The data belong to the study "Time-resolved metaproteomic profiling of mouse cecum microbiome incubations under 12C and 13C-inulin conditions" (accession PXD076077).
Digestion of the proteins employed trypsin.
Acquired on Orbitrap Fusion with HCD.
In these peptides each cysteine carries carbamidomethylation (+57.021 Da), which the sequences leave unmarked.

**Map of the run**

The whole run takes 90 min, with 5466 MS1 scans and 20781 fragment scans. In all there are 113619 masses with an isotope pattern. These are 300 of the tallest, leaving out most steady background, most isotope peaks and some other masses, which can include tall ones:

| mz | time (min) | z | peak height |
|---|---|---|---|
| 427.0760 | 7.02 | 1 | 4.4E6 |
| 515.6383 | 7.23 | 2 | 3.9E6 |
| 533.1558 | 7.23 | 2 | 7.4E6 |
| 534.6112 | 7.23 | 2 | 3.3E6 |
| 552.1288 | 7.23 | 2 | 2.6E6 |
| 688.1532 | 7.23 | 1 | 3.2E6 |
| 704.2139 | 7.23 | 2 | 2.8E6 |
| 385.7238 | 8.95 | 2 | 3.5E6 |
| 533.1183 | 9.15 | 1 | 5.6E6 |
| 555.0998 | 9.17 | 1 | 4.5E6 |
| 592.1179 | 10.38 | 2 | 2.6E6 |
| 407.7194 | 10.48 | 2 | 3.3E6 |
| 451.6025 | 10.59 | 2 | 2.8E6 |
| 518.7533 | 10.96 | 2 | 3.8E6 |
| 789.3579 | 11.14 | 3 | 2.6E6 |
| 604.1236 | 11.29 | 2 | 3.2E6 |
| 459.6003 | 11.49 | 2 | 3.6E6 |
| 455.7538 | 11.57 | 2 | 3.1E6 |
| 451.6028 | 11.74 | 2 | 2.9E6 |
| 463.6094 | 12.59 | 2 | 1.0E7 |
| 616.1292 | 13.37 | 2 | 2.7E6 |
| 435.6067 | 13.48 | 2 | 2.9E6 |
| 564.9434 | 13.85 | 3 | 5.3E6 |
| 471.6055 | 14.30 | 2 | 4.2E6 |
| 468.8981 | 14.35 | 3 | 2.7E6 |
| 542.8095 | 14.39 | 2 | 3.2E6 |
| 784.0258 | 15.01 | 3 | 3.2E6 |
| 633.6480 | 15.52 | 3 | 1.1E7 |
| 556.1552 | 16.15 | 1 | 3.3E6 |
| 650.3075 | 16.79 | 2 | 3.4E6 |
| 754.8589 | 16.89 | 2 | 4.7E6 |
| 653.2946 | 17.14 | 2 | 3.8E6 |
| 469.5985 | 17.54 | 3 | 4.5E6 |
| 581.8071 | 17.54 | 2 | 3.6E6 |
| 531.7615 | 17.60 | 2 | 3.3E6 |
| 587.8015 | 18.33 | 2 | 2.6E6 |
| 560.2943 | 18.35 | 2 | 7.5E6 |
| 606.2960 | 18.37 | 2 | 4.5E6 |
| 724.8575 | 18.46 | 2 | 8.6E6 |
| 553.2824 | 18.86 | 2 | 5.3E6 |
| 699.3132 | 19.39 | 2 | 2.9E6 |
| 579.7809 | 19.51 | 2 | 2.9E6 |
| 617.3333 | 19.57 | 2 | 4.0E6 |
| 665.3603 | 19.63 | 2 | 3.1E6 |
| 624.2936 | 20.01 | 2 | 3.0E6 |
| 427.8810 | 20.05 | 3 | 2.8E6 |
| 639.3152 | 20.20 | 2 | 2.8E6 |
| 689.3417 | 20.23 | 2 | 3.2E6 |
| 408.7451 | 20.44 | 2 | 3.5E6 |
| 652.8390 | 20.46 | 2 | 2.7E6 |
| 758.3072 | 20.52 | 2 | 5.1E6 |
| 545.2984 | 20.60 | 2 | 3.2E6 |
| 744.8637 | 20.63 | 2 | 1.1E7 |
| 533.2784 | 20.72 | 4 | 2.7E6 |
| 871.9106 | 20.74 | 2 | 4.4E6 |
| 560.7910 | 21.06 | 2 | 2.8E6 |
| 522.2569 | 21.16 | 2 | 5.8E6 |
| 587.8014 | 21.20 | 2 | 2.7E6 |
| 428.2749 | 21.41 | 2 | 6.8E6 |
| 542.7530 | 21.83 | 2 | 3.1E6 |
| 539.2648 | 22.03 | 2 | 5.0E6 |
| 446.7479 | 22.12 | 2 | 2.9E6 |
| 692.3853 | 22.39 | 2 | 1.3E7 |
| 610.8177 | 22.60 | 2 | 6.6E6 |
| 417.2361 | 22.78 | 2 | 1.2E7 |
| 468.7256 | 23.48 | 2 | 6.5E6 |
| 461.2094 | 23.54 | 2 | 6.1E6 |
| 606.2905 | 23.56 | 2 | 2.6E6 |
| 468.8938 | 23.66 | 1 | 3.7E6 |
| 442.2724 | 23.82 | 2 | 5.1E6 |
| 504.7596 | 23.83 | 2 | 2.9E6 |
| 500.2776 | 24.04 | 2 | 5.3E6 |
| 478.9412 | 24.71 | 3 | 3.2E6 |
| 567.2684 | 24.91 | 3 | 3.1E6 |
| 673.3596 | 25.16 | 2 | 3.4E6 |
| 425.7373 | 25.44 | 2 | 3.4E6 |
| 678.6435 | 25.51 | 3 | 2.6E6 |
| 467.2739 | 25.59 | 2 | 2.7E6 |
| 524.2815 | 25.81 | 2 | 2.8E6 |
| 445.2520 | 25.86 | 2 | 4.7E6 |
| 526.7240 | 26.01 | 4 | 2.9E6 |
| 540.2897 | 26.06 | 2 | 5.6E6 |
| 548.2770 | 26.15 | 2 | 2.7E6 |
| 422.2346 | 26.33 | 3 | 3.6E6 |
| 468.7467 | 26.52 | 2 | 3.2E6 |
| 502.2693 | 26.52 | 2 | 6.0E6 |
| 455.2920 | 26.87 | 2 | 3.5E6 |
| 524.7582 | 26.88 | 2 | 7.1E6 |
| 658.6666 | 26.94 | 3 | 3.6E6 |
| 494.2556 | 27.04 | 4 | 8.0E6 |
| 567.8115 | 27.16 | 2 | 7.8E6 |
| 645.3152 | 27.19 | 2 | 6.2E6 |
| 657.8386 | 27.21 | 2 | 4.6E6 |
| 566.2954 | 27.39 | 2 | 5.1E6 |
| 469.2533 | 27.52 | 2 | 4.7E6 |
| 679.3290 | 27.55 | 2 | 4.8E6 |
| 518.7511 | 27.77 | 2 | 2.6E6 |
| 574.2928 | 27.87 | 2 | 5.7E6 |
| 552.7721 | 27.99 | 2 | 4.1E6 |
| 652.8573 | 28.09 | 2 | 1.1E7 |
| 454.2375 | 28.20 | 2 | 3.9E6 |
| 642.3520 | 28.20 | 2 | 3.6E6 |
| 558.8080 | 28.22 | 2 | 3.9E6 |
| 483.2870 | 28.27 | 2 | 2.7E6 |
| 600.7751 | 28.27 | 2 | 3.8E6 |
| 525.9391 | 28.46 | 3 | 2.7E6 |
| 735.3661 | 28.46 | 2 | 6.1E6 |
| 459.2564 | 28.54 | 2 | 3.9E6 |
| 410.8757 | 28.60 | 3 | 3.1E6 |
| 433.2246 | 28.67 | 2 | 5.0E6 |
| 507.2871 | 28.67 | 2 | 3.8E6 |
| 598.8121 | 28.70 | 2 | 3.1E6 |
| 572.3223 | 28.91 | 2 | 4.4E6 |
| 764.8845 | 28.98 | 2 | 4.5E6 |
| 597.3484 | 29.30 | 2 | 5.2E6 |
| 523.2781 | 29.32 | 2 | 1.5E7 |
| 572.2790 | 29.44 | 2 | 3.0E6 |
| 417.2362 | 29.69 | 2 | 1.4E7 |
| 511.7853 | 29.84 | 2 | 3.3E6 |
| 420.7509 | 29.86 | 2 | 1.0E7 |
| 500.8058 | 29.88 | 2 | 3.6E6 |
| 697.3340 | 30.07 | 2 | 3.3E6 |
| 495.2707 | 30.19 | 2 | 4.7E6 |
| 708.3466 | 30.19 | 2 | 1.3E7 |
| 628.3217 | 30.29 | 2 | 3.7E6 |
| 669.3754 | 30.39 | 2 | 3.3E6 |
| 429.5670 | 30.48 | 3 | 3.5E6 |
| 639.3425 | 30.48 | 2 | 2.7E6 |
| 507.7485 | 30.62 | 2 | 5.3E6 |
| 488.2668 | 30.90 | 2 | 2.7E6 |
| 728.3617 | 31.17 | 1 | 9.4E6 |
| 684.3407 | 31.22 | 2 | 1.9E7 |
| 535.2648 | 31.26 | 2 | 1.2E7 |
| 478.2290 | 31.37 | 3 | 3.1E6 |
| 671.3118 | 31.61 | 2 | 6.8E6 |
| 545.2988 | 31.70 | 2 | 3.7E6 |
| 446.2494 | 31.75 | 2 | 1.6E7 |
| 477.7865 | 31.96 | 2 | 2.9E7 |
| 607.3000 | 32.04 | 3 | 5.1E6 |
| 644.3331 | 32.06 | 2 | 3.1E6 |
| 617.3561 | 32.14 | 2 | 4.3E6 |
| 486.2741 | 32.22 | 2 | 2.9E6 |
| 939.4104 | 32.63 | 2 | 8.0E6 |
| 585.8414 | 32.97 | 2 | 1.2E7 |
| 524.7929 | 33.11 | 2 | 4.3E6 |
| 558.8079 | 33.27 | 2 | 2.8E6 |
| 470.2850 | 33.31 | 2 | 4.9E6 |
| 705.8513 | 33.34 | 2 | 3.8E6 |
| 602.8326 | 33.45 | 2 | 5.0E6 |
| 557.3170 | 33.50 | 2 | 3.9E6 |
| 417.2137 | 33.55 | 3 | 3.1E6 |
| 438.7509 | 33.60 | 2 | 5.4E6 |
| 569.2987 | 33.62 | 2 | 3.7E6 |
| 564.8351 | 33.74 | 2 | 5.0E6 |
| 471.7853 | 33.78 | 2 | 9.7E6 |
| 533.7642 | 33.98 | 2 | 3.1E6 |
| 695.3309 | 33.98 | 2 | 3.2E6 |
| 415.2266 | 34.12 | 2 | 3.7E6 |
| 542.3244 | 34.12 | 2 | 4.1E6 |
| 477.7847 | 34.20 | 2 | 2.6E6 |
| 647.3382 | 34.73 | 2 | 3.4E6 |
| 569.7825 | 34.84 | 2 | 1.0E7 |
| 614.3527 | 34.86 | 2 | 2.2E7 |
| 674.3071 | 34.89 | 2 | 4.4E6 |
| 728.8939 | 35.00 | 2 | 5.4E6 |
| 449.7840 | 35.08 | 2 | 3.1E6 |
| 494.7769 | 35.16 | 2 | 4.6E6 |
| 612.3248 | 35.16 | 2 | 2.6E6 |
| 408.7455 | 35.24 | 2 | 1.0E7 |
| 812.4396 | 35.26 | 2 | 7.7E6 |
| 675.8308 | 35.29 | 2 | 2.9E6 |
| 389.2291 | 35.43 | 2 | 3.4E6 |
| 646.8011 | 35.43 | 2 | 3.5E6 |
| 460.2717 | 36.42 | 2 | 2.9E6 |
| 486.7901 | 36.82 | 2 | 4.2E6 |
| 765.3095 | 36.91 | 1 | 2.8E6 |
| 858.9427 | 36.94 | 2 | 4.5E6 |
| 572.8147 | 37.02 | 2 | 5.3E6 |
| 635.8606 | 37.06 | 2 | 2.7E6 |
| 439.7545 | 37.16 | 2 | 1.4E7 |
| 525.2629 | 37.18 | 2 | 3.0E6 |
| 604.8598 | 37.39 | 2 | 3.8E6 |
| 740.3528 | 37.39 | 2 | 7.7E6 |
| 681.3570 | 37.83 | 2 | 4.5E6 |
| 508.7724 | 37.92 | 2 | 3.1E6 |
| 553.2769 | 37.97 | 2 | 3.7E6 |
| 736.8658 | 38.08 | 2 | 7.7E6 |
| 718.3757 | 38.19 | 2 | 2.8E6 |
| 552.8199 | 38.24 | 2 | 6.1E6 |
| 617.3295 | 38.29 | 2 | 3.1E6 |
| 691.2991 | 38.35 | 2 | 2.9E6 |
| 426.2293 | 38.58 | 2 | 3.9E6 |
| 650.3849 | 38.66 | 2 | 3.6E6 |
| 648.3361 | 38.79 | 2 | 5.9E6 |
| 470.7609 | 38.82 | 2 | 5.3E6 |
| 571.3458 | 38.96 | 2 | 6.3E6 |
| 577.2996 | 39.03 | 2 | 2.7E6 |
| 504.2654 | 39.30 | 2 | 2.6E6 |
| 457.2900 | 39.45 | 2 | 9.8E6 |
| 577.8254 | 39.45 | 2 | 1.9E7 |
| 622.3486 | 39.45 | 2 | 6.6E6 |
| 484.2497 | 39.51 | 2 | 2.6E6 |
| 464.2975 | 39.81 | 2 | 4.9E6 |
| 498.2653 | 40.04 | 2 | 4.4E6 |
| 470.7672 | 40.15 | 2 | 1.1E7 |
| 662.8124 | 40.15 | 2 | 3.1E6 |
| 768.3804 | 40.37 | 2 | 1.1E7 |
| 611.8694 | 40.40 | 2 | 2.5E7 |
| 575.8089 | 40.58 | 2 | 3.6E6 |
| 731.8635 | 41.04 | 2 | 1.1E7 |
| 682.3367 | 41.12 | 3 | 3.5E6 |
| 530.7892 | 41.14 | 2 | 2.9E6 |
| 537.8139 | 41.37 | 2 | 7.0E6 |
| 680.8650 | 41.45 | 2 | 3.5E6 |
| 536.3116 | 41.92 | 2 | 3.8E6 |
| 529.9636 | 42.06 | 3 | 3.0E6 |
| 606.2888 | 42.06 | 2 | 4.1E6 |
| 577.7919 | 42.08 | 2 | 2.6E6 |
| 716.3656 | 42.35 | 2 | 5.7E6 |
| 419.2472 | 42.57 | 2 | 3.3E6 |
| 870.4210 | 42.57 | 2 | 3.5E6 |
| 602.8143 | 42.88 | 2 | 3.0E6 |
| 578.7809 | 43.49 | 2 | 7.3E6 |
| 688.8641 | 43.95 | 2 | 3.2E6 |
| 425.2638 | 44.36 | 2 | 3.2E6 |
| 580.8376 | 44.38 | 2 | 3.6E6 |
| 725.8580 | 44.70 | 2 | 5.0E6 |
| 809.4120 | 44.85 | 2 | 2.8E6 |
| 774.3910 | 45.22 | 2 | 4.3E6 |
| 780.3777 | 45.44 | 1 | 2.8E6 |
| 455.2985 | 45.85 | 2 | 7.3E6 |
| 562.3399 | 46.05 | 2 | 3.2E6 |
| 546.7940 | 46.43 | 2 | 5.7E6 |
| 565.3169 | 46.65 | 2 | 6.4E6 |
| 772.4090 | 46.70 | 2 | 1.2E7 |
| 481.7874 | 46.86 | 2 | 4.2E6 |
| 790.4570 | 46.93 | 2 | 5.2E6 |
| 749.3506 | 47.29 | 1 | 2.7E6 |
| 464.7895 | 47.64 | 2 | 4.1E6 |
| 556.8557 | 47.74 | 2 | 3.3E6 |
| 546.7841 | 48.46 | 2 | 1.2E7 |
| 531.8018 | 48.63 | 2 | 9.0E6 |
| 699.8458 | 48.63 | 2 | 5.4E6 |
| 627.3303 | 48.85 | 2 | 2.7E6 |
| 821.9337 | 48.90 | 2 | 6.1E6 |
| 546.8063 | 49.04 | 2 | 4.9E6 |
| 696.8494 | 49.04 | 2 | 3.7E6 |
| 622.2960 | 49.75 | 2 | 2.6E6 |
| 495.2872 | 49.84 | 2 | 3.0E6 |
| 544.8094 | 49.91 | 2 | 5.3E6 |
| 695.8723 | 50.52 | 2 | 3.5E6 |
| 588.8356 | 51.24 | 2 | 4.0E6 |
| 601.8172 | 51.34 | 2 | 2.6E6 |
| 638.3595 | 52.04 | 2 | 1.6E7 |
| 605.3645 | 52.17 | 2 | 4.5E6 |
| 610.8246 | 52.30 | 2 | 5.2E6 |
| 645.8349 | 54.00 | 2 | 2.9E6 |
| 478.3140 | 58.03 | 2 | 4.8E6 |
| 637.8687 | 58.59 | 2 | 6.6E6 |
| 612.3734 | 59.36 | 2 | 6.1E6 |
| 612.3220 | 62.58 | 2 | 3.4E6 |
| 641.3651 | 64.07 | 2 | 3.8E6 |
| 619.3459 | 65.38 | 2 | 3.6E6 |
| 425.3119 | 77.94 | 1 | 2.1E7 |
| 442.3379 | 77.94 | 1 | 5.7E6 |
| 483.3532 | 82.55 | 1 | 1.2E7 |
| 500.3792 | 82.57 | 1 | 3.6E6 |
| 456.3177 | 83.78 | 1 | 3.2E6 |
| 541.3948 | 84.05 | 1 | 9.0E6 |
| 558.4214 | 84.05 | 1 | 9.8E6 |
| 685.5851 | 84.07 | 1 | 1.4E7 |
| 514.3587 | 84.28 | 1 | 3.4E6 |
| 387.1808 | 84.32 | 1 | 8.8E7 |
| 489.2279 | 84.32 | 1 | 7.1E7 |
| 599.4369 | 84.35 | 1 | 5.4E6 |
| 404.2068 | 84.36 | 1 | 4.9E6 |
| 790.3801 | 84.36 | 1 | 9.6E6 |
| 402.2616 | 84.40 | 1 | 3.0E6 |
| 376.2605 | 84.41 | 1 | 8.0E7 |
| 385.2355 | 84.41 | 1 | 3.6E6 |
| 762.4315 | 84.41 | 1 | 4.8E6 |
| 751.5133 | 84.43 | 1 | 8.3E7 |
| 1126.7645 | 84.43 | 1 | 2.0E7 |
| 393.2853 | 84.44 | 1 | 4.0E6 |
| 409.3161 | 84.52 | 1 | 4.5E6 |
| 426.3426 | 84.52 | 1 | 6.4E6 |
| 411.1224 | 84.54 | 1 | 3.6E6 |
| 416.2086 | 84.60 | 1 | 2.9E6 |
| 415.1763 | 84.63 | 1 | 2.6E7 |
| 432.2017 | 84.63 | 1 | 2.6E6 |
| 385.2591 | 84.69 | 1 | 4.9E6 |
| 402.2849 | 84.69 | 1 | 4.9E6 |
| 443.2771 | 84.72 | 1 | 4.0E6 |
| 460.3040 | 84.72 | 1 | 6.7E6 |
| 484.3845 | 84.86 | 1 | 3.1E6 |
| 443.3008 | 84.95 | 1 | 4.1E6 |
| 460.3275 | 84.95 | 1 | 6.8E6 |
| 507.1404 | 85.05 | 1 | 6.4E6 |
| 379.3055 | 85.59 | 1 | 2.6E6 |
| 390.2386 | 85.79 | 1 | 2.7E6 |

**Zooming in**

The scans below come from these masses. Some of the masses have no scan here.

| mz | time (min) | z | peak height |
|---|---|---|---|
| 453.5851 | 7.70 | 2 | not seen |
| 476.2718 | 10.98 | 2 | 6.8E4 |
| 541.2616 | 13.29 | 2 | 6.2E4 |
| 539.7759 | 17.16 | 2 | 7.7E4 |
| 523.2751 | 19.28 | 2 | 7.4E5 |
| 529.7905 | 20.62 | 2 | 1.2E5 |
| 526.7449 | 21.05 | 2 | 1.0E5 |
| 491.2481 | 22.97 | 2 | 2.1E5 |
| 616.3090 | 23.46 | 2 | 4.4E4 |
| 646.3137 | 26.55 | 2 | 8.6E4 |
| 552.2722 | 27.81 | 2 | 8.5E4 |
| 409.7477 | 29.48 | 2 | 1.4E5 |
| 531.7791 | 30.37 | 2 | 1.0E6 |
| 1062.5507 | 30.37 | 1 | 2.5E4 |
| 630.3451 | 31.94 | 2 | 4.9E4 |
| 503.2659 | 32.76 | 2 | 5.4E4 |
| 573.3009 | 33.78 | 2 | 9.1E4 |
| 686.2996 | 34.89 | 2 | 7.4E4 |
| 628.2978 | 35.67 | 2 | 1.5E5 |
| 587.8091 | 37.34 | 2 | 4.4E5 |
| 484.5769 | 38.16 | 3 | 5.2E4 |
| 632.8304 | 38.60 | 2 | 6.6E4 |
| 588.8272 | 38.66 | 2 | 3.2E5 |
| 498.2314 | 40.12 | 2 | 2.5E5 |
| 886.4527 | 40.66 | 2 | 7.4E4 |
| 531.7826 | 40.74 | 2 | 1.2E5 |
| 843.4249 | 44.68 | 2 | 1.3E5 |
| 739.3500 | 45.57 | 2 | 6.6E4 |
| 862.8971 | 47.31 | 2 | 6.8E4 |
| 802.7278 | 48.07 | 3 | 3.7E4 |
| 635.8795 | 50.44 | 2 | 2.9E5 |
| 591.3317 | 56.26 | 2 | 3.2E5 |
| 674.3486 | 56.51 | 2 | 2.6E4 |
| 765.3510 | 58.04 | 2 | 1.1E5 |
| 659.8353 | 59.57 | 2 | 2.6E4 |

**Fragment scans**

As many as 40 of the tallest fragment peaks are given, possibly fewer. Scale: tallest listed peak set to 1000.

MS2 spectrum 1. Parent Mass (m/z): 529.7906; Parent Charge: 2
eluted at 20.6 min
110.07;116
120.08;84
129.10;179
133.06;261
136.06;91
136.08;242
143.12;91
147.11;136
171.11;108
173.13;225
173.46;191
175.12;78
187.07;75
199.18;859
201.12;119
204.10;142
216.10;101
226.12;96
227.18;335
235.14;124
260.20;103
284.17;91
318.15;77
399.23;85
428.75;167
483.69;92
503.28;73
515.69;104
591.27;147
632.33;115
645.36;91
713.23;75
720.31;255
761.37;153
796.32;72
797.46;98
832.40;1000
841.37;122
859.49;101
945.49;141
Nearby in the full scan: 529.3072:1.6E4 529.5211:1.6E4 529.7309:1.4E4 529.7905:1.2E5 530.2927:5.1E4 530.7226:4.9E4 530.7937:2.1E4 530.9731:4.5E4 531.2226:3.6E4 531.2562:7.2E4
Identified fragments: 832.40 [y8] | 199.18 [a2] | 227.18 [b2] | 129.10 [y1-H2O] | 761.37 [y7] | 945.49 [y9] | 147.11 [y1] | 632.33 [y6] | 260.20 [y2] | 187.07 [int. EG] | 503.28 [y5]
Peptide matches:
1) IIAEEGADLK | secure, 99%

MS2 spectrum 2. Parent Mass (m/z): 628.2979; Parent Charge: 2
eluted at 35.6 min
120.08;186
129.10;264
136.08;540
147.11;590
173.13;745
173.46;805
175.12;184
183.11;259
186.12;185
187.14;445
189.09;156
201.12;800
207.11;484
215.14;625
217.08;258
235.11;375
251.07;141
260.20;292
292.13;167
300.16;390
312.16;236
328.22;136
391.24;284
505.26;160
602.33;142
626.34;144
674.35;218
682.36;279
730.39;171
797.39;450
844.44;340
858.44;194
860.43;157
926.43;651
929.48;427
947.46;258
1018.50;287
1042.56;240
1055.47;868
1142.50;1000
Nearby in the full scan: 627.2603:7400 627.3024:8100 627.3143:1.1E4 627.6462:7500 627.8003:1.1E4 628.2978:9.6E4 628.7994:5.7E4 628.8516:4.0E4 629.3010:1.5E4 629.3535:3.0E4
Identified fragments: 1142.50 [y9] | 1055.47 [y8] | 201.12 [b2] | 173.13 [a2] | 926.43 [y7] | 147.11 [y1] | 136.08 [imm(Y)] | 797.39 [y6] | 260.20 [y2] | 391.24 [y3] | 682.36 [y5] | 129.10 [y1-H2O] | 183.11 [b2-H2O] | 217.08 [int. SE] | 312.16 [b3-H2O] | 292.13 [int. YQ] | 189.09 [int. SE-CO]
Peptide matches:
1) LSEEDYQMLK | secure, 99%

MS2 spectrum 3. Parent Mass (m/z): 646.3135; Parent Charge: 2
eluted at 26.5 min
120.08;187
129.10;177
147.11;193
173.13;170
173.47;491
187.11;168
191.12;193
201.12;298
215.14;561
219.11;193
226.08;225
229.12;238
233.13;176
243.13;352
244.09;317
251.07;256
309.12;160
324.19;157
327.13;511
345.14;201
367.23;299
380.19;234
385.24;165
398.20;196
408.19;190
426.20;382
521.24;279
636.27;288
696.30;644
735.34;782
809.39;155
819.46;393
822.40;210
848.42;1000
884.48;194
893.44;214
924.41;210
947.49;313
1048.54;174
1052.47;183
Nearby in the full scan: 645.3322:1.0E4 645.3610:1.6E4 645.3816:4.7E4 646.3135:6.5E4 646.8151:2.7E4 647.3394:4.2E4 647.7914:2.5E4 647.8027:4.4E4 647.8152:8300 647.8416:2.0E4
Identified fragments: 848.42 [y8] | 735.34 [y7] | 327.13 [b3-H2O] | 426.20 [b4-H2O] | 244.09 [b2] | 947.49 [y9] | 636.27 [y6] | 521.24 [y5] | 226.08 [b2-H2O] | 345.14 [b3] | 147.11 [y1] | 129.10 [y1-H2O] | 1048.54 [y10]
Peptide matches:
1) ENTVIVDGMGEK | secure, 99%

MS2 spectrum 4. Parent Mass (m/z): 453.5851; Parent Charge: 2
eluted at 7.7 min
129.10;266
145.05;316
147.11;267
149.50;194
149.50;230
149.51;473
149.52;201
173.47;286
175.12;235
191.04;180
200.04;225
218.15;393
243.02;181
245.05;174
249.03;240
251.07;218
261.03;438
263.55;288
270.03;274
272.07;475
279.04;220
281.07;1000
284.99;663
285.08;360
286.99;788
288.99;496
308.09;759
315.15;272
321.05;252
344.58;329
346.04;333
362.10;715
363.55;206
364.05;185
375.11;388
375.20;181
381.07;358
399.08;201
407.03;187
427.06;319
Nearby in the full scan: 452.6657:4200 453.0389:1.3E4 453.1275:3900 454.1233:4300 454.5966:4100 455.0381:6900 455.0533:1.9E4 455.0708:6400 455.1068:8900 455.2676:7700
Identified fragments: none
Peptide matches: unidentified

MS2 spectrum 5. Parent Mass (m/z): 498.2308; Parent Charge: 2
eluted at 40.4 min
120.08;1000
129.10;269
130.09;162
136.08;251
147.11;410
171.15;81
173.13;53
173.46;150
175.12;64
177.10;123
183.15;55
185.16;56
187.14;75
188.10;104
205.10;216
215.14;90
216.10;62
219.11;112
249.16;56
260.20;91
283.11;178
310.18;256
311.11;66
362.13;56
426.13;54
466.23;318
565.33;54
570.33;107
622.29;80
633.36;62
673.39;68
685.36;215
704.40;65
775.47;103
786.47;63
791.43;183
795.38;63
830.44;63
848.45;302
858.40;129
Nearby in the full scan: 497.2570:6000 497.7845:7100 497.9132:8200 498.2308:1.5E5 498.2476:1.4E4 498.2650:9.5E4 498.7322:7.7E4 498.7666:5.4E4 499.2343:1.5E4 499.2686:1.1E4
Identified fragments: 120.08 [imm(F)] | 147.11 [y1] | 466.23 [parent-CH4SO 2+] | 129.10 [y1-H2O] | 310.18 [y2] | 136.08 [imm(Y)] | 685.36 [y5] | 283.11 [a2] | 130.09 [y1-NH3] | 570.33 [y4] | 622.29 [b5-CH4SO] | 311.11 [b2] | 362.13 [b3-CH4SO] | 426.13 [b3]
Peptide matches:
1) M[Oxidation]YDFLYK | secure, 98%

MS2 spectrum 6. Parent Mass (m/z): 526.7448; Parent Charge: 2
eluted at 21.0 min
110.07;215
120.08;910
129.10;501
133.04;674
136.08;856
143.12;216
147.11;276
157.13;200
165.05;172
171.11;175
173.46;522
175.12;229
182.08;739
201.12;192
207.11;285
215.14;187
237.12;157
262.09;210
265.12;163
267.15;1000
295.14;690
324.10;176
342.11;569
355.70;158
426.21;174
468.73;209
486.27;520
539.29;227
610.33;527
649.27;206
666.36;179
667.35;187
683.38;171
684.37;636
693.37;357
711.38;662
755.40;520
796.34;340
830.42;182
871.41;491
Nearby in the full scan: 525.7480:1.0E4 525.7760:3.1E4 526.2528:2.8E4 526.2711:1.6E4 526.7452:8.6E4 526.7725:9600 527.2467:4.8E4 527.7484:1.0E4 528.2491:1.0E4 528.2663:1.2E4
Identified fragments: 136.08 [imm(Y)] | 182.08 [y1] | 133.04 [imm(C(cam))] | 711.38 [b7] | 342.11 [y2] | 610.33 [b6] | 871.41 [b8] | 693.37 [b7-H2O] | 539.29 [b5] | 324.10 [y2-H2O] | 426.21 [b4] | 683.38 [a7]
Peptide matches:
1) RPGDIATCY | secure, 99%

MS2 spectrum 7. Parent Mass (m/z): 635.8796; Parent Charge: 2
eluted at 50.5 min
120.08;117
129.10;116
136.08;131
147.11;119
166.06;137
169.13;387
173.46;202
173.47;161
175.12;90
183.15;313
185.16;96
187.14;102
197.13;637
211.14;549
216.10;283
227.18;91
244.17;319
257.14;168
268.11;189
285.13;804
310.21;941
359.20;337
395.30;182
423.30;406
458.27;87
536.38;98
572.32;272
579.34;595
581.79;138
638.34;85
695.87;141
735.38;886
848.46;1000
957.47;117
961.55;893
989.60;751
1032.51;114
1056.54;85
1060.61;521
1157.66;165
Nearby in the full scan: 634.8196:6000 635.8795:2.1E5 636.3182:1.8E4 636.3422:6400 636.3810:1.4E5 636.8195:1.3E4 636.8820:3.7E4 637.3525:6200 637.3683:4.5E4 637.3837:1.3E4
Identified fragments: 848.46 [y7] | 310.21 [b3] | 961.55 [y8] | 735.38 [y6] | 197.13 [int. PV] | 579.34 [y10 2+] | 211.14 [b2] | 1060.61 [y9] | 423.30 [b4] | 169.13 [int. PV-CO] | 359.20 [y3] | 183.15 [a2] | 572.32 [y5] | 395.30 [a4] | 1157.66 [y10] | 136.08 [imm(Y)] | 536.38 [b5] | 227.18 [int. IL] | 175.12 [y1] | 458.27 [y4]
Peptide matches:
1) LPVILYNVPSR | uncertain, 60%
2) LPIVLYNVPSR | outside chance, 15%
The peaks leave doubt about the order of one residue pair.

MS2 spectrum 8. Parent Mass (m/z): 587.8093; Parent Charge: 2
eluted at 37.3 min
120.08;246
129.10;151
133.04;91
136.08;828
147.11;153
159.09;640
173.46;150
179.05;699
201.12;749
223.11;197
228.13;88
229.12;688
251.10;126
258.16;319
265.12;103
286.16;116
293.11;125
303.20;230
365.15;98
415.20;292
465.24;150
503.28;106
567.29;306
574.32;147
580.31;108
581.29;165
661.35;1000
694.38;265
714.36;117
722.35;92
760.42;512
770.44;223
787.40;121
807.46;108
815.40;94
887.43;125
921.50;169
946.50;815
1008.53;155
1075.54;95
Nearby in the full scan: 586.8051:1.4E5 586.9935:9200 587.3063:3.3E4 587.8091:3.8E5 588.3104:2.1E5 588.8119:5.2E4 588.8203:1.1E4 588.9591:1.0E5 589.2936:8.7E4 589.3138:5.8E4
Identified fragments: 661.35 [y7] | 946.50 [y9] | 201.12 [a2] | 229.12 [b2] | 159.09 [imm(W)] | 760.42 [y8] | 258.16 [int. WV-CO] | 415.20 [b3] | 303.20 [y3] | 147.11 [y1] | 129.10 [y1-H2O] | 465.24 [y9-NH3 2+] | 574.32 [y6] | 286.16 [int. WV] | 503.28 [y5] | 1075.54 [y10]
Peptide matches:
1) VEWVSAAEGVK | secure, 99%

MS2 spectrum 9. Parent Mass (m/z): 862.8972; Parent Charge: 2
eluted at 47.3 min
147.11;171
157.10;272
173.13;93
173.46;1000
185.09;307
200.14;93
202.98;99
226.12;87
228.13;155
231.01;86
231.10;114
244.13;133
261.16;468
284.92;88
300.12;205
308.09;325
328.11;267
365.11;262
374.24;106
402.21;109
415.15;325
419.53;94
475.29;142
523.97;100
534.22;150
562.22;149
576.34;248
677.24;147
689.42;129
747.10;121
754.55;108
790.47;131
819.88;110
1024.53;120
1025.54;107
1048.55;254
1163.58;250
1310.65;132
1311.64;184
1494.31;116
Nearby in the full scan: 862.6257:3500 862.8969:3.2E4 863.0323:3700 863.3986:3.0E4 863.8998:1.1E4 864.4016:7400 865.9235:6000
Identified fragments: 261.16 [y2] | 415.15 [b4] | 185.09 [b2] | 157.10 [a2] | 328.11 [int. PDD] | 1048.55 [y9] | 1163.58 [y10] | 576.34 [y5] | 300.12 [b3] | 147.11 [y1] | 228.13 [int. IN] | 534.22 [a5] | 562.22 [b5] | 677.24 [b6] | 475.29 [y4] | 244.13 [y2-NH3] | 1310.65 [y11] | 790.47 [y7] | 689.42 [y6] | 231.10 [int. ET] | 374.24 [y3] | 200.14 [int. IN-CO]
Peptide matches:
1) SPDDFDEETLTTINK | secure, 99%

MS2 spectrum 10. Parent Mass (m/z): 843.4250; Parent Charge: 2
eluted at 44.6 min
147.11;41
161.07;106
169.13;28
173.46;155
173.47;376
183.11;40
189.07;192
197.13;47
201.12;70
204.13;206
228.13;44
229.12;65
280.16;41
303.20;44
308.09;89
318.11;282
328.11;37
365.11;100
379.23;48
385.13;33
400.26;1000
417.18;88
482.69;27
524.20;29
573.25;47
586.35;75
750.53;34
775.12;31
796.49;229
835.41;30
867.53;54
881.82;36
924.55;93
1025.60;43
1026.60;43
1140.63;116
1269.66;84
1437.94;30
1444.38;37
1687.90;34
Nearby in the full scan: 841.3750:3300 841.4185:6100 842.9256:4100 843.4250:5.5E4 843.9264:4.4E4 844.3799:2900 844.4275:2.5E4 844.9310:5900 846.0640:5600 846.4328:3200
Identified fragments: 400.26 [y4] | 318.11 [b3] | 796.49 [y8] | 204.13 [y2] | 189.07 [b2] | 1140.63 [y12] | 161.07 [a2] | 924.55 [y10] | 417.18 [b4] | 1269.66 [y13] | 586.35 [y6] | 201.12 [int. IS] | 229.12 [int. EV] | 867.53 [y9] | 197.13 [int. VP] | 303.20 [y3] | 1026.60 [y11 13C] | 1025.60 [y11] | 147.11 [y1] | 183.11 [int. IS-H2O] | 169.13 [int. VP-CO]
Peptide matches:
1) GMEVEDTGAPISVPVGK | secure, 99%

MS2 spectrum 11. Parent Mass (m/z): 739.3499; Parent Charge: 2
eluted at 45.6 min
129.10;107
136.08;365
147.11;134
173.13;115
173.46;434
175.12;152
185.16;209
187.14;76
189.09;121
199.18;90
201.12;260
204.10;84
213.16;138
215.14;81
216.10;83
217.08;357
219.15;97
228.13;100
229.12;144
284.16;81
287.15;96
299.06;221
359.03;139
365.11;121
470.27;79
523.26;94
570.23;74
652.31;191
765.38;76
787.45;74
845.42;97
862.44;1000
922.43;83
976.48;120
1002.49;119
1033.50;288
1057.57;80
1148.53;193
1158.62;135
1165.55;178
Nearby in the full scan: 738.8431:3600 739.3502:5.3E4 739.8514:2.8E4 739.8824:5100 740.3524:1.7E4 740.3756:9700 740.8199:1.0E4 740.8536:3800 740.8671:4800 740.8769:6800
Identified fragments: 862.44 [y7] | 217.08 [b2] | 1033.50 [y9] | 201.12 [int. DL-CO] | 1148.53 [y10] | 652.31 [y5] | 175.12 [y1] | 229.12 [int. DL] | 189.09 [a2] | 976.48 [y8] | 845.42 [y7-NH3] | 523.26 [y4] | 765.38 [y6]
Peptide matches:
1) TDLDGNPIENSFR | secure, 99%

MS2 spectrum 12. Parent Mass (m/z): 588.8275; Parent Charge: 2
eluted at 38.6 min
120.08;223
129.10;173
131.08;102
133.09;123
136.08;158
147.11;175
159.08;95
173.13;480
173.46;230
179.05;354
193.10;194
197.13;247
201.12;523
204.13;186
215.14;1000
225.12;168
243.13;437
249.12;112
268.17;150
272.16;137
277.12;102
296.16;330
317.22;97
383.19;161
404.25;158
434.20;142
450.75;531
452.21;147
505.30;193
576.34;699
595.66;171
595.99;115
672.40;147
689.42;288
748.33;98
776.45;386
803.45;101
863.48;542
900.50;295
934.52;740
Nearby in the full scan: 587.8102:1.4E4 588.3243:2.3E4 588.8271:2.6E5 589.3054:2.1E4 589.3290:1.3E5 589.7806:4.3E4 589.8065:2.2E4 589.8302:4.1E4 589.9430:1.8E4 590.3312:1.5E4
Identified fragments: 215.14 [a2] | 934.52 [y10] | 576.34 [y6] | 863.48 [y9] | 201.12 [int. SI] | 173.13 [int. SI-CO] | 243.13 [b2] | 776.45 [y8] | 296.16 [b3-H2O] | 689.42 [y7] | 505.30 [y5] | 204.13 [y2] | 147.11 [y1] | 129.10 [y1-H2O] | 225.12 [b2-H2O] | 383.19 [b4-H2O] | 404.25 [y4] | 272.16 [int. LAS] | 131.08 [int. AS-CO] | 317.22 [y3] | 159.08 [int. AS]
Peptide matches:
1) ELASSIATSLGK | secure, 99%

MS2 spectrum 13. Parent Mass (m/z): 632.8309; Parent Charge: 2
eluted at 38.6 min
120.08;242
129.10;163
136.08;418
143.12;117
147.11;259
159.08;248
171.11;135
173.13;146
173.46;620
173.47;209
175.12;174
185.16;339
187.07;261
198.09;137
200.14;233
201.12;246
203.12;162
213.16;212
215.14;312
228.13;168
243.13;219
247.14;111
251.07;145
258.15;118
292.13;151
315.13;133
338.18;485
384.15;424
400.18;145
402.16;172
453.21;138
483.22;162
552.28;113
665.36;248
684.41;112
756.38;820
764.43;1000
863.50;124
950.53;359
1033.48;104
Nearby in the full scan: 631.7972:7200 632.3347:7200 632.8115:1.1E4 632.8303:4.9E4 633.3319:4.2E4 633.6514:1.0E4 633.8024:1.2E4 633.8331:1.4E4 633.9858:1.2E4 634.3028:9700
Identified fragments: 764.43 [y6] | 338.18 [y2] | 384.15 [b4-H2O] | 136.08 [imm(Y)] | 950.53 [y8] | 185.16 [int. VL-CO] | 187.07 [b2] | 665.36 [y5] | 159.08 [a2] | 213.16 [int. VL] | 175.12 [y1] | 402.16 [b4] | 483.22 [b5-H2O] | 453.21 [y3] | 315.13 [b3] | 863.50 [y7] | 552.28 [y4]
Peptide matches:
1) DAQSVVLVDYR | uncertain, 50%
2) DAQSVVIVDYR | uncertain, 50%
These differ only by I and L, which have the same mass.

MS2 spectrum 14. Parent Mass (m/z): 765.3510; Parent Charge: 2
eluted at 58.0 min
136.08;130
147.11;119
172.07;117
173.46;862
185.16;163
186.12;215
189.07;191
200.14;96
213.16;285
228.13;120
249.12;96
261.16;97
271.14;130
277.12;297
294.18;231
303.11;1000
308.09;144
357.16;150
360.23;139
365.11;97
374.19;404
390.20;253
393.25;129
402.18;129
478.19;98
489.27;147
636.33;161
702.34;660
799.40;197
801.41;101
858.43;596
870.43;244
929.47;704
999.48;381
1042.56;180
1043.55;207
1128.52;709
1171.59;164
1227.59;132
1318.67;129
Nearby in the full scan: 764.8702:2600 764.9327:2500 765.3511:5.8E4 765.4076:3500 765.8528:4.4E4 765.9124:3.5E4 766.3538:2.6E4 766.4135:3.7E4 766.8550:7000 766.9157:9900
Identified fragments: 303.11 [b3] | 1128.52 [y9] | 374.19 [a4] | 999.48 [y8] | 870.43 [y7] | 294.18 [y2] | 799.40 [y6] | 189.07 [b2] | 636.33 [y5] | 1227.59 [y10] | 271.14 [int. GNV] | 136.08 [imm(Y)] | 393.25 [y3] | 402.18 [b4] | 147.11 [y1] | 478.19 [int. EAYN]
Peptide matches:
1) MGNVEEAYNEVFK | secure, 99%

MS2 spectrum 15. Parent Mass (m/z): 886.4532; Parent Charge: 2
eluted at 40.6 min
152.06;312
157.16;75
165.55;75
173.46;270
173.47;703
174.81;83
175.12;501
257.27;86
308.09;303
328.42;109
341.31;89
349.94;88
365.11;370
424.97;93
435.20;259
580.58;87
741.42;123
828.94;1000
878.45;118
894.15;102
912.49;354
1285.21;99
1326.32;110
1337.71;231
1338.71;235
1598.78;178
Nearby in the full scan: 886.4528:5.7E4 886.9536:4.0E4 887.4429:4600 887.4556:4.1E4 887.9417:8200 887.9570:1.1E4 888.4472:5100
Identified fragments: none
Peptide matches: no peptide assigned

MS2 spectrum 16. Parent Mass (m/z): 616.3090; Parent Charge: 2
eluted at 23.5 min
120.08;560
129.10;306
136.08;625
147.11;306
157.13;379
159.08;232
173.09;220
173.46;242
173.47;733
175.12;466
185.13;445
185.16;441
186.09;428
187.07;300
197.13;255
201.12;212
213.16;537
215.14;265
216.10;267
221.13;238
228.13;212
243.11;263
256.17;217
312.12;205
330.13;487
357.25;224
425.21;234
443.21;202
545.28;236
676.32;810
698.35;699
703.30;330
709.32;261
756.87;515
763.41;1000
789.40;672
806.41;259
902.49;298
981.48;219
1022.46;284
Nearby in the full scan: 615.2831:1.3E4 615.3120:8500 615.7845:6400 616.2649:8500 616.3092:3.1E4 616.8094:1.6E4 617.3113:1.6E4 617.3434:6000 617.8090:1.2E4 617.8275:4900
Identified fragments: 676.32 [y6] | 789.40 [y7] | 330.13 [b3] | 175.12 [y1] | 902.49 [y8] | 243.11 [int. NAG] | 545.28 [y5] | 425.21 [b4-H2O] | 173.09 [a2] | 312.12 [b3-H2O] | 443.21 [b4]
Peptide matches:
1) EAEIIMNAGQR | secure, 99%

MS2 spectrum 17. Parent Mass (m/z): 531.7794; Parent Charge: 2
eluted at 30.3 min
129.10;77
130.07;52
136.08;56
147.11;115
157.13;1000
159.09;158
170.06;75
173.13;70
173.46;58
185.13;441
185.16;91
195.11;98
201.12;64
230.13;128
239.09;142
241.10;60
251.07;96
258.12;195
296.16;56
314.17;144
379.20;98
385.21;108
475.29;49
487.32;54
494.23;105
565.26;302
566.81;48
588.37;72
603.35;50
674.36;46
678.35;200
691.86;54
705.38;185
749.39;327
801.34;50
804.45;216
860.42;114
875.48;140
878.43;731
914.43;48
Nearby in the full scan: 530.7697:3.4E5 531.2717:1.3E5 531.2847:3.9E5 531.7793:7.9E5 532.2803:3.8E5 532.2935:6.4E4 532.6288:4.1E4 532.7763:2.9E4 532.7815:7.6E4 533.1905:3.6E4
Identified fragments: 157.13 [a2] | 878.43 [y8] | 185.13 [b2] | 749.39 [y7] | 565.26 [y5] | 678.35 [y6] | 314.17 [b3] | 147.11 [y1] | 860.42 [y8-H2O] | 385.21 [b4] | 494.23 [y4] | 379.20 [y3] | 129.10 [y1-H2O] | 296.16 [b3-H2O]
Peptide matches:
1) AIEAIADTMK | secure, 99%

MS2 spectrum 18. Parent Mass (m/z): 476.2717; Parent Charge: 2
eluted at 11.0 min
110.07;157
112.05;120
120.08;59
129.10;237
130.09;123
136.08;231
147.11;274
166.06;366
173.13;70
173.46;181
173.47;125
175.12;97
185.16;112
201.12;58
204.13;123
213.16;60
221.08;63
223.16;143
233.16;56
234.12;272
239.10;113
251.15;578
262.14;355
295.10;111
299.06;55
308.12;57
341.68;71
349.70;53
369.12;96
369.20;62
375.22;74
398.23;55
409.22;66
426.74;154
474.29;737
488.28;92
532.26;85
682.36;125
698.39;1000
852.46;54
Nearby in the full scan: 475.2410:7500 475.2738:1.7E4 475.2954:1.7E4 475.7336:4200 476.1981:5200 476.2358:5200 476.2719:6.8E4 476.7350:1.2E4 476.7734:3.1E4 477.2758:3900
Identified fragments: 147.11 [y1] | 129.10 [a2] | 110.07 [imm(H)] | 426.74 [y9 2+] | 682.36 [y7] | 130.09 [y1-NH3] | 204.13 [y2] | 488.28 [y5] | 341.68 [y7 2+] | 398.23 [y8 2+] | 852.46 [y9]
Peptide matches:
1) VGIGHGNLGK | uncertain, 50%
2) VGLGHGNLGK | uncertain, 50%
These differ only by I and L, which have the same mass.

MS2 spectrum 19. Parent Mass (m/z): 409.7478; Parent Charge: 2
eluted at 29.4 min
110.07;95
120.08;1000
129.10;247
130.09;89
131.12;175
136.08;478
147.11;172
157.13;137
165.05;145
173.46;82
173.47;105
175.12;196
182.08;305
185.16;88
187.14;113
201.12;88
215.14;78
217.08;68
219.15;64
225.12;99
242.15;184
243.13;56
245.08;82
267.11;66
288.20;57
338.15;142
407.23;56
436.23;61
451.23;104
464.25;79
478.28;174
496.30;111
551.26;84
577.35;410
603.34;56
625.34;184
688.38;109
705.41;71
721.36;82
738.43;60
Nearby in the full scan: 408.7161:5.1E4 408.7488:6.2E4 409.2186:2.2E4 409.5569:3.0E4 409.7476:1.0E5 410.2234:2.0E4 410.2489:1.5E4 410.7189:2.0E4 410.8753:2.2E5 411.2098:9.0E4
Identified fragments: 120.08 [imm(F)] | 577.35 [y5] | 175.12 [y1] | 242.15 [b2] | 478.28 [y4] | 688.38 [y6-NH3] | 225.12 [b2-NH3] | 705.41 [y6]
Peptide matches:
1) LQVGVFR | secure, 98%

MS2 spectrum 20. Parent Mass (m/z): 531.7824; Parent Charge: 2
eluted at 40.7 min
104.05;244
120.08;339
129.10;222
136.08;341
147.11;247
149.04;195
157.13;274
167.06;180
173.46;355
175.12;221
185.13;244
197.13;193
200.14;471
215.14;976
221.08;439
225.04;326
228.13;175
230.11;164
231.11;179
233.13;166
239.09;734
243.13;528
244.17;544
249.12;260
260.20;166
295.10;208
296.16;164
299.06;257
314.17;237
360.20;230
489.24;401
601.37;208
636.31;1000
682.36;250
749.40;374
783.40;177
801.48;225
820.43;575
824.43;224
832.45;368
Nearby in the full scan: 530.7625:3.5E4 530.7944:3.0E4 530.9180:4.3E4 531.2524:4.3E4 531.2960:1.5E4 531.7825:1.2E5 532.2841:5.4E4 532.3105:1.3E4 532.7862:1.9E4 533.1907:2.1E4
Identified fragments: 636.31 [y5] | 215.14 [a2] | 820.43 [y7] | 243.13 [b2] | 489.24 [y4] | 749.40 [y6] | 120.08 [imm(F)] | 314.17 [b3] | 360.20 [y3] | 175.12 [y1] | 296.16 [b3-H2O]
Peptide matches:
1) ELALFEQGR | secure, 99%

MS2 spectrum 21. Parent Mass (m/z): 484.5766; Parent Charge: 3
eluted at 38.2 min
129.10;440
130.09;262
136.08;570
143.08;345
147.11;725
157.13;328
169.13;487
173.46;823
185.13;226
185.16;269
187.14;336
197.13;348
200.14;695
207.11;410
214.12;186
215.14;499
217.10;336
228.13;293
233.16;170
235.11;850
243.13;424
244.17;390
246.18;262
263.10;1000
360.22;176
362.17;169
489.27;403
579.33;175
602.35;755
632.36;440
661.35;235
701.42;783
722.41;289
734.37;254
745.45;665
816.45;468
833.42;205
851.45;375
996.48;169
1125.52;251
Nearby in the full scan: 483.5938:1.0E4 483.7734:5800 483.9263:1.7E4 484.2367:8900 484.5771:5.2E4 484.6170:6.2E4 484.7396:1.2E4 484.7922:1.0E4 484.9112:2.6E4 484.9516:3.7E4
Identified fragments: 147.11 [y1] | 136.08 [imm(Y)] | 129.10 [y1-H2O] | 143.08 [b2] | 130.09 [y1-NH3] | 1125.52 [y9] | 833.42 [y7] | 214.12 [b3] | 996.48 [y8]
Peptide matches:
1) AAAIEYLESHGYK | secure, 99%

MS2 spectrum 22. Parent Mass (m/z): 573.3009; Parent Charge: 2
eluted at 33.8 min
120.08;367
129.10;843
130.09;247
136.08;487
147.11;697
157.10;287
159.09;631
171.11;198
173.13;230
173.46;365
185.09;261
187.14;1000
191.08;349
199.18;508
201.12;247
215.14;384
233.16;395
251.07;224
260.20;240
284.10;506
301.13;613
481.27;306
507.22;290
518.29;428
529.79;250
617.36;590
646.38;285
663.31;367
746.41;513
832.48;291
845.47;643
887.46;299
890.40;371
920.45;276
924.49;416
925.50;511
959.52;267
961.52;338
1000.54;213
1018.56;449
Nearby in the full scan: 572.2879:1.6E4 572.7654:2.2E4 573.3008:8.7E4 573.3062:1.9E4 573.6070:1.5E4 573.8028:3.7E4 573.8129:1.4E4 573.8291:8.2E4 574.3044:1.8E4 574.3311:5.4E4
Identified fragments: 129.10 [y1-H2O] | 147.11 [y1] | 845.47 [y9] | 159.09 [imm(W)] | 301.13 [b2] | 617.36 [y7] | 746.41 [y8] | 284.10 [b2-NH3] | 518.29 [y6] | 959.52 [y10] | 130.09 [y1-NH3]
Peptide matches:
1) WNVEVGGASVK | secure, 99%
Likely co-fragmented peptide: KGPFADASLLK, 2+, precursor 573.83. Ions: 260.20 [y2] | 646.38 [y6] | 887.46 [b9] | 1000.54 [b10] | 1018.56 [y10]

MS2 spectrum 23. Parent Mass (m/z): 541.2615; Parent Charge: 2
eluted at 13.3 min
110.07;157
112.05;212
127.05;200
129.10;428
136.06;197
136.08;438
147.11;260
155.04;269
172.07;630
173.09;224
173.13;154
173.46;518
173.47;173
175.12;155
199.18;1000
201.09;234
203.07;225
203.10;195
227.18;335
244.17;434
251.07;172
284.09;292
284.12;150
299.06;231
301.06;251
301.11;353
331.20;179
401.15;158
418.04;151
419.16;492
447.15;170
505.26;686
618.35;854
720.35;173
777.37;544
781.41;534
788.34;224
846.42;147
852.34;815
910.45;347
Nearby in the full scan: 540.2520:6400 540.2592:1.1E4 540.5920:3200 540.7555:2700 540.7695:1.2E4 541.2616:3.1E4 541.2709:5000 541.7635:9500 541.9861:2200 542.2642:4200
Identified fragments: 618.35 [y6] | 505.26 [y5] | 172.07 [b2] | 781.41 [y7] | 136.08 [imm(Y)] | 244.17 [y2] | 129.10 [y1-H2O] | 301.11 [b3] | 910.45 [y8] | 284.09 [b3-NH3] | 155.04 [b2-NH3] | 147.11 [y1] | 331.20 [y3] | 447.15 [b4-NH3]
Peptide matches:
1) GNEYLSSSPK | secure, 99%

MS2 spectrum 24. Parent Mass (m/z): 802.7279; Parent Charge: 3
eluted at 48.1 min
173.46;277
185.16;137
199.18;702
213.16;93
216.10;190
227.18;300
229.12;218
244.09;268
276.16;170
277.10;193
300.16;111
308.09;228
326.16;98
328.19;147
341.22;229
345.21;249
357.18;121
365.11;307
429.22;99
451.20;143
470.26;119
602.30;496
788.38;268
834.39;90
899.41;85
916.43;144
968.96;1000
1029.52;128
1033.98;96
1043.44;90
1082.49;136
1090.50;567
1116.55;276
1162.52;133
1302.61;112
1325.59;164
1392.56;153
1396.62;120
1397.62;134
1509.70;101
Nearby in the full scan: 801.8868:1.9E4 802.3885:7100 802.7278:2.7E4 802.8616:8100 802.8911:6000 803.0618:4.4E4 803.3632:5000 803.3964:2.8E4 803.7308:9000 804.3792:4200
Identified fragments: 968.96 [y18 2+] | 199.18 [a2] | 1090.50 [y20 2+] | 227.18 [b2] | 244.09 [int. NE] | 341.22 [b3] | 229.12 [int. LD] | 216.10 [int. NE-CO] | 276.16 [y2] | 1325.59 [y11] | 1397.62 [y12 13C] | 1162.52 [y10] | 357.18 [int. INE] | 1396.62 [y12] | 470.26 [b4] | 1509.70 [y13] | 834.39 [y15 2+]
Peptide matches:
1) IINEPTASALAYGLDKDENDEK | probable, 90%

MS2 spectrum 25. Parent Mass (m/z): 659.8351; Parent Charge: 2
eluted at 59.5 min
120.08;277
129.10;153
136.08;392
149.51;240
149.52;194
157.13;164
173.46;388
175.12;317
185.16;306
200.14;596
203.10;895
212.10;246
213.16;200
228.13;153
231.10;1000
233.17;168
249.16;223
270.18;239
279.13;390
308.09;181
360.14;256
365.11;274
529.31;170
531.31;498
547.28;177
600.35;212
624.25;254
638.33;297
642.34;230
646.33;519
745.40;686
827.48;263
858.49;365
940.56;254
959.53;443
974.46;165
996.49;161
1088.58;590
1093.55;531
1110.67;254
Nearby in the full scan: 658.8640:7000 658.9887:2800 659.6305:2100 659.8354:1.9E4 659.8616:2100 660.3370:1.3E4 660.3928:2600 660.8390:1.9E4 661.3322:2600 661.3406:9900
Identified fragments: 231.10 [b2] | 203.10 [a2] | 745.40 [y6] | 1088.58 [y9] | 646.33 [y5] | 531.31 [y4] | 959.53 [y8] | 858.49 [y7] | 175.12 [y1] | 185.16 [int. LV-CO] | 360.14 [b3] | 213.16 [int. LV]
Peptide matches:
1) TEETLVDGWLR | secure, 99%

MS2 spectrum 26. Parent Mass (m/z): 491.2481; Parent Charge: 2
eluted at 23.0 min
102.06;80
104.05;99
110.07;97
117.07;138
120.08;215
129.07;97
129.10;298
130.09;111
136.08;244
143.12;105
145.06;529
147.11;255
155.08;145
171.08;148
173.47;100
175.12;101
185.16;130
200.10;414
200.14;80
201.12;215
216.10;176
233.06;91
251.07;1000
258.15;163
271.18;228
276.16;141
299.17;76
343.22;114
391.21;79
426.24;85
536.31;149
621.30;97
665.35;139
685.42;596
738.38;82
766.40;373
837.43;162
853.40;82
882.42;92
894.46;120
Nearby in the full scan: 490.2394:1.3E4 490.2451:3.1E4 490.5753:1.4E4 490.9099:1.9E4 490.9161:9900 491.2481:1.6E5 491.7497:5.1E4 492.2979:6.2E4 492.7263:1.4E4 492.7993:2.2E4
Identified fragments: 145.06 [b2] | 766.40 [y6] | 129.10 [y1-H2O] | 147.11 [y1] | 120.08 [imm(F)] | 216.10 [b3] | 258.15 [y2-H2O] | 837.43 [y7] | 536.31 [y4] | 276.16 [y2] | 665.35 [y5] | 117.07 [a2] | 894.46 [y8] | 130.09 [y1-NH3] | 102.06 [imm(E)]
Peptide matches:
1) SGATEFLEK | secure, 99%

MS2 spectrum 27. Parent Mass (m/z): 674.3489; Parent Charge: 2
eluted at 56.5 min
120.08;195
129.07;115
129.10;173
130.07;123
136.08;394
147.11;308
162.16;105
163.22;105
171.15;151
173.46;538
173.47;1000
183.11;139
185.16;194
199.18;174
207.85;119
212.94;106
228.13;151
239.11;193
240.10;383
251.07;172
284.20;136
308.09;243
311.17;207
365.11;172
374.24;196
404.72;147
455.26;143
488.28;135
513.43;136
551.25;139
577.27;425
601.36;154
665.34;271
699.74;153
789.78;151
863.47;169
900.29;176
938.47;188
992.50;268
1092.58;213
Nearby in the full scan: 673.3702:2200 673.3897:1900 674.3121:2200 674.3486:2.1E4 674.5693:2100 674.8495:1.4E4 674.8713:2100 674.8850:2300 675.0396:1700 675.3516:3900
Identified fragments: 240.10 [b2-NH3] | 147.11 [y1] | 665.34 [parent-H2O 2+] | 992.50 [y8] | 374.24 [y3] | 120.08 [imm(F)] | 239.11 [b2-H2O] | 129.10 [y1-H2O] | 863.47 [y7] | 601.36 [y5] | 455.26 [int. LNNL] | 488.28 [y4]
Peptide matches:
1) QQVEDFLNNLK | secure, 99%

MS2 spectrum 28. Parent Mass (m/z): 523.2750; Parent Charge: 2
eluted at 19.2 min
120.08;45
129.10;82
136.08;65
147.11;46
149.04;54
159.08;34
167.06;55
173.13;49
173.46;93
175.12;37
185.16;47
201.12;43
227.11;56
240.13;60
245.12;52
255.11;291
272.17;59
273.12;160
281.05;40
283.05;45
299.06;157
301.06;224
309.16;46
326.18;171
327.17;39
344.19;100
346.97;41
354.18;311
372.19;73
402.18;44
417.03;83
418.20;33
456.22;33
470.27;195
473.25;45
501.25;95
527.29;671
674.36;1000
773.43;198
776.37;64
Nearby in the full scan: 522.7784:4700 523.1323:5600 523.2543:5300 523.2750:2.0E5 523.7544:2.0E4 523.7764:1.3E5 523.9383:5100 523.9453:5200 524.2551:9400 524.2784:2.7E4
Identified fragments: 674.36 [y6] | 527.29 [y5] | 354.18 [b5-H2O] | 255.11 [b4-H2O] | 773.43 [y7] | 470.27 [y4] | 273.12 [b4] | 344.19 [a5] | 501.25 [b6-H2O] | 372.19 [b5] | 272.17 [y2] | 245.12 [a4] | 173.13 [int. TV-CO] | 120.08 [imm(F)] | 201.12 [int. TV] | 175.12 [y1] | 159.08 [int. GT]
Peptide matches:
1) GGGTVFGPTPR | secure, 99%

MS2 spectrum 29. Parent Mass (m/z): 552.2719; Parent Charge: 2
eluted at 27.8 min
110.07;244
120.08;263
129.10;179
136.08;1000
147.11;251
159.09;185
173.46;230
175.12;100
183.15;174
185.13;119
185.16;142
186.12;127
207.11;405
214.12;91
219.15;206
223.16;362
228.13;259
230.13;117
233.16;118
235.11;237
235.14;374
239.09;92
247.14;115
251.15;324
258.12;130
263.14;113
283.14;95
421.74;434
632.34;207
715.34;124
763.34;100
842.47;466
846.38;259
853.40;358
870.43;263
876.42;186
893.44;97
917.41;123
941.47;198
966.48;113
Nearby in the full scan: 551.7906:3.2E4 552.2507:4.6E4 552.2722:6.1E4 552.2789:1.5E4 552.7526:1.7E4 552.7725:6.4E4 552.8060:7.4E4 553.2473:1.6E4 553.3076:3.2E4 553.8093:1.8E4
Identified fragments: 223.16 [a2] | 853.40 [y7] | 251.15 [b2] | 120.08 [imm(F)] | 147.11 [y1] | 110.07 [imm(H)] | 129.10 [y1-H2O] | 966.48 [y8]
Peptide matches:
1) HITIDDFDK | probable, 90%

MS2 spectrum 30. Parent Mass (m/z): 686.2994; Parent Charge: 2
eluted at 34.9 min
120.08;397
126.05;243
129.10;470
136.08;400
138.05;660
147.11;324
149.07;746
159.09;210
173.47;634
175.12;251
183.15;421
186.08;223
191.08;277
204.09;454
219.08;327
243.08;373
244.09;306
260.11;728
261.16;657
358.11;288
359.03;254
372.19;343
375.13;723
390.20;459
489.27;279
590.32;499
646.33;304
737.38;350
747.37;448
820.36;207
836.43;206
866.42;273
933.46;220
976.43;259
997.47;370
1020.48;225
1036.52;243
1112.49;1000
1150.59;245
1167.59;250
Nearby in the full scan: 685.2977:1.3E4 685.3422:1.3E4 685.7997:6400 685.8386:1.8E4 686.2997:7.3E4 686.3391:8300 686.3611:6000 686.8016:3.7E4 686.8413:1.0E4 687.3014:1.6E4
Identified fragments: 1112.49 [y9] | 260.11 [b2] | 375.13 [b3] | 261.16 [y2] | 590.32 [y5] | 129.10 [y1-H2O] | 390.20 [y3] | 120.08 [imm(F)] | 243.08 [b2-NH3] | 997.47 [y8] | 737.38 [y6] | 372.19 [y3-H2O] | 147.11 [y1] | 244.09 [int. QD] | 358.11 [b3-NH3] | 489.27 [y4] | 866.42 [y7]
Peptide matches:
1) MQDMEFTVENK | secure, 99%

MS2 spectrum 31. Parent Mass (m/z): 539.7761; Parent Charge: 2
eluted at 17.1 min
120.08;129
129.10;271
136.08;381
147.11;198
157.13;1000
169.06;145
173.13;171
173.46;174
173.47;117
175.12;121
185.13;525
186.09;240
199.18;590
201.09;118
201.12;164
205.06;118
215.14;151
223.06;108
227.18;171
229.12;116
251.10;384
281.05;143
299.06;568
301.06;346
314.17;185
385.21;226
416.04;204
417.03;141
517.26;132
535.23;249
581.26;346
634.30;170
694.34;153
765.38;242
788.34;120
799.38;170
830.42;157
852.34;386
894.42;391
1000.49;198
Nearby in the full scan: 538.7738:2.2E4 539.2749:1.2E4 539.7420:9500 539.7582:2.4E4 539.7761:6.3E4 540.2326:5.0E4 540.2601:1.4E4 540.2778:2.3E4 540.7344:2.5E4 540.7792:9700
Compared with scan 17, this peptide measures about 15.99 Da heavier. The peaks in common include that scan's b2, b3, b4 and y1. Shifted by that mass: scan 17's y5 to 581.26, y6 to 694.34, y7 to 765.38, y8 to 894.42.
Identified fragments: 157.13 [a2] | 185.13 [b2] | 894.42 [y8] | 581.26 [y5] | 129.10 [y1-H2O] | 765.38 [y7] | 385.21 [b4] | 147.11 [y1] | 314.17 [b3] | 830.42 [y8-CH4SO] | 694.34 [y6] | 517.26 [y5-CH4SO]
Peptide matches:
1) AIEAIADTM[Oxidation]K | secure, 99%

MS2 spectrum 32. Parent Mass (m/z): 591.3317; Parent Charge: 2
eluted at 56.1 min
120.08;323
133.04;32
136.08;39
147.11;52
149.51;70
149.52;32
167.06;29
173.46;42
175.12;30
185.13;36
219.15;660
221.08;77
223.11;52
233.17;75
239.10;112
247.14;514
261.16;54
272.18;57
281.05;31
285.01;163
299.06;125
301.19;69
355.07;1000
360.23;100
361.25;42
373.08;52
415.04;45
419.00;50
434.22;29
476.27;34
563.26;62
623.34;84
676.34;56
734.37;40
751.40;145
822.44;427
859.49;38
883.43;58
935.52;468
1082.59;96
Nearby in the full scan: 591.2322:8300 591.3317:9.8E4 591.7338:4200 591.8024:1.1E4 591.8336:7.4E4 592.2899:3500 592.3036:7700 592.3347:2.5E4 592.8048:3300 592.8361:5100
Identified fragments: 219.15 [a2] | 247.14 [b2] | 935.52 [y8] | 822.44 [y7] | 120.08 [imm(F)] | 751.40 [y6] | 360.23 [b3] | 1082.59 [y9] | 623.34 [y5] | 233.17 [int. FL-CO] | 261.16 [int. FL] | 147.11 [y1] | 361.25 [y3] | 734.37 [y6-NH3] | 185.13 [int. LA] | 476.27 [y4]
Peptide matches:
1) VFLAQFDTIK | secure, 99%

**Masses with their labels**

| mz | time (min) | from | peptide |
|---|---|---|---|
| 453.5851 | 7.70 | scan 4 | unknown |
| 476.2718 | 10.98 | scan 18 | VGIGHGNLGK (I or L uncertain) |
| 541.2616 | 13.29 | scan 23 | GNEYLSSSPK |
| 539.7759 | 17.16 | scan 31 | AIEAIADTM[Oxidation]K |
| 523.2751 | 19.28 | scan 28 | GGGTVFGPTPR |
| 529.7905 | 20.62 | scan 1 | IIAEEGADLK |
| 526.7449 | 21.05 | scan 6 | RPGDIATCY |
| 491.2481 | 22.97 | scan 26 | SGATEFLEK |
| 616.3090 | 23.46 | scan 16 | EAEIIMNAGQR |
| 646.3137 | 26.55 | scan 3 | ENTVIVDGMGEK |
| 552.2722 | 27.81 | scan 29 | HITIDDFDK |
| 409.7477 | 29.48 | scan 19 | LQVGVFR |
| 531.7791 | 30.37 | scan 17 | AIEAIADTMK |
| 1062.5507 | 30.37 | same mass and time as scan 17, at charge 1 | AIEAIADTMK |
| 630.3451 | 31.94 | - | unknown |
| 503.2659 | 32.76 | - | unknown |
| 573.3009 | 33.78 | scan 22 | WNVEVGGASVK |
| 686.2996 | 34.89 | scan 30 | MQDMEFTVENK |
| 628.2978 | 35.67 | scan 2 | LSEEDYQMLK |
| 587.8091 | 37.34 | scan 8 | VEWVSAAEGVK |
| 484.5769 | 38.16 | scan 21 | AAAIEYLESHGYK |
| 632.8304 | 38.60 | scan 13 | DAQSVVLVDYR (I or L uncertain) |
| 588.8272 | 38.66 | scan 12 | ELASSIATSLGK |
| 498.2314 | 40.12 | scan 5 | M[Oxidation]YDFLYK |
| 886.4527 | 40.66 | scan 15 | unknown |
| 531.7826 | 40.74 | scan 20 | ELALFEQGR |
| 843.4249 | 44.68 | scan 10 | GMEVEDTGAPISVPVGK |
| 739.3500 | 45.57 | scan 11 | TDLDGNPIENSFR |
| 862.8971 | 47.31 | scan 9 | SPDDFDEETLTTINK |
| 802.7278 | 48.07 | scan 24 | IINEPTASALAYGLDKDENDEK |
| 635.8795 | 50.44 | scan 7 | LPVILYNVPSR (uncertain) |
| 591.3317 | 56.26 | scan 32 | VFLAQFDTIK |
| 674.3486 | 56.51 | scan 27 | QQVEDFLNNLK |
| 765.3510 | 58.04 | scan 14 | MGNVEEAYNEVFK |
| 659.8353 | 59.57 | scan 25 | TEETLVDGWLR |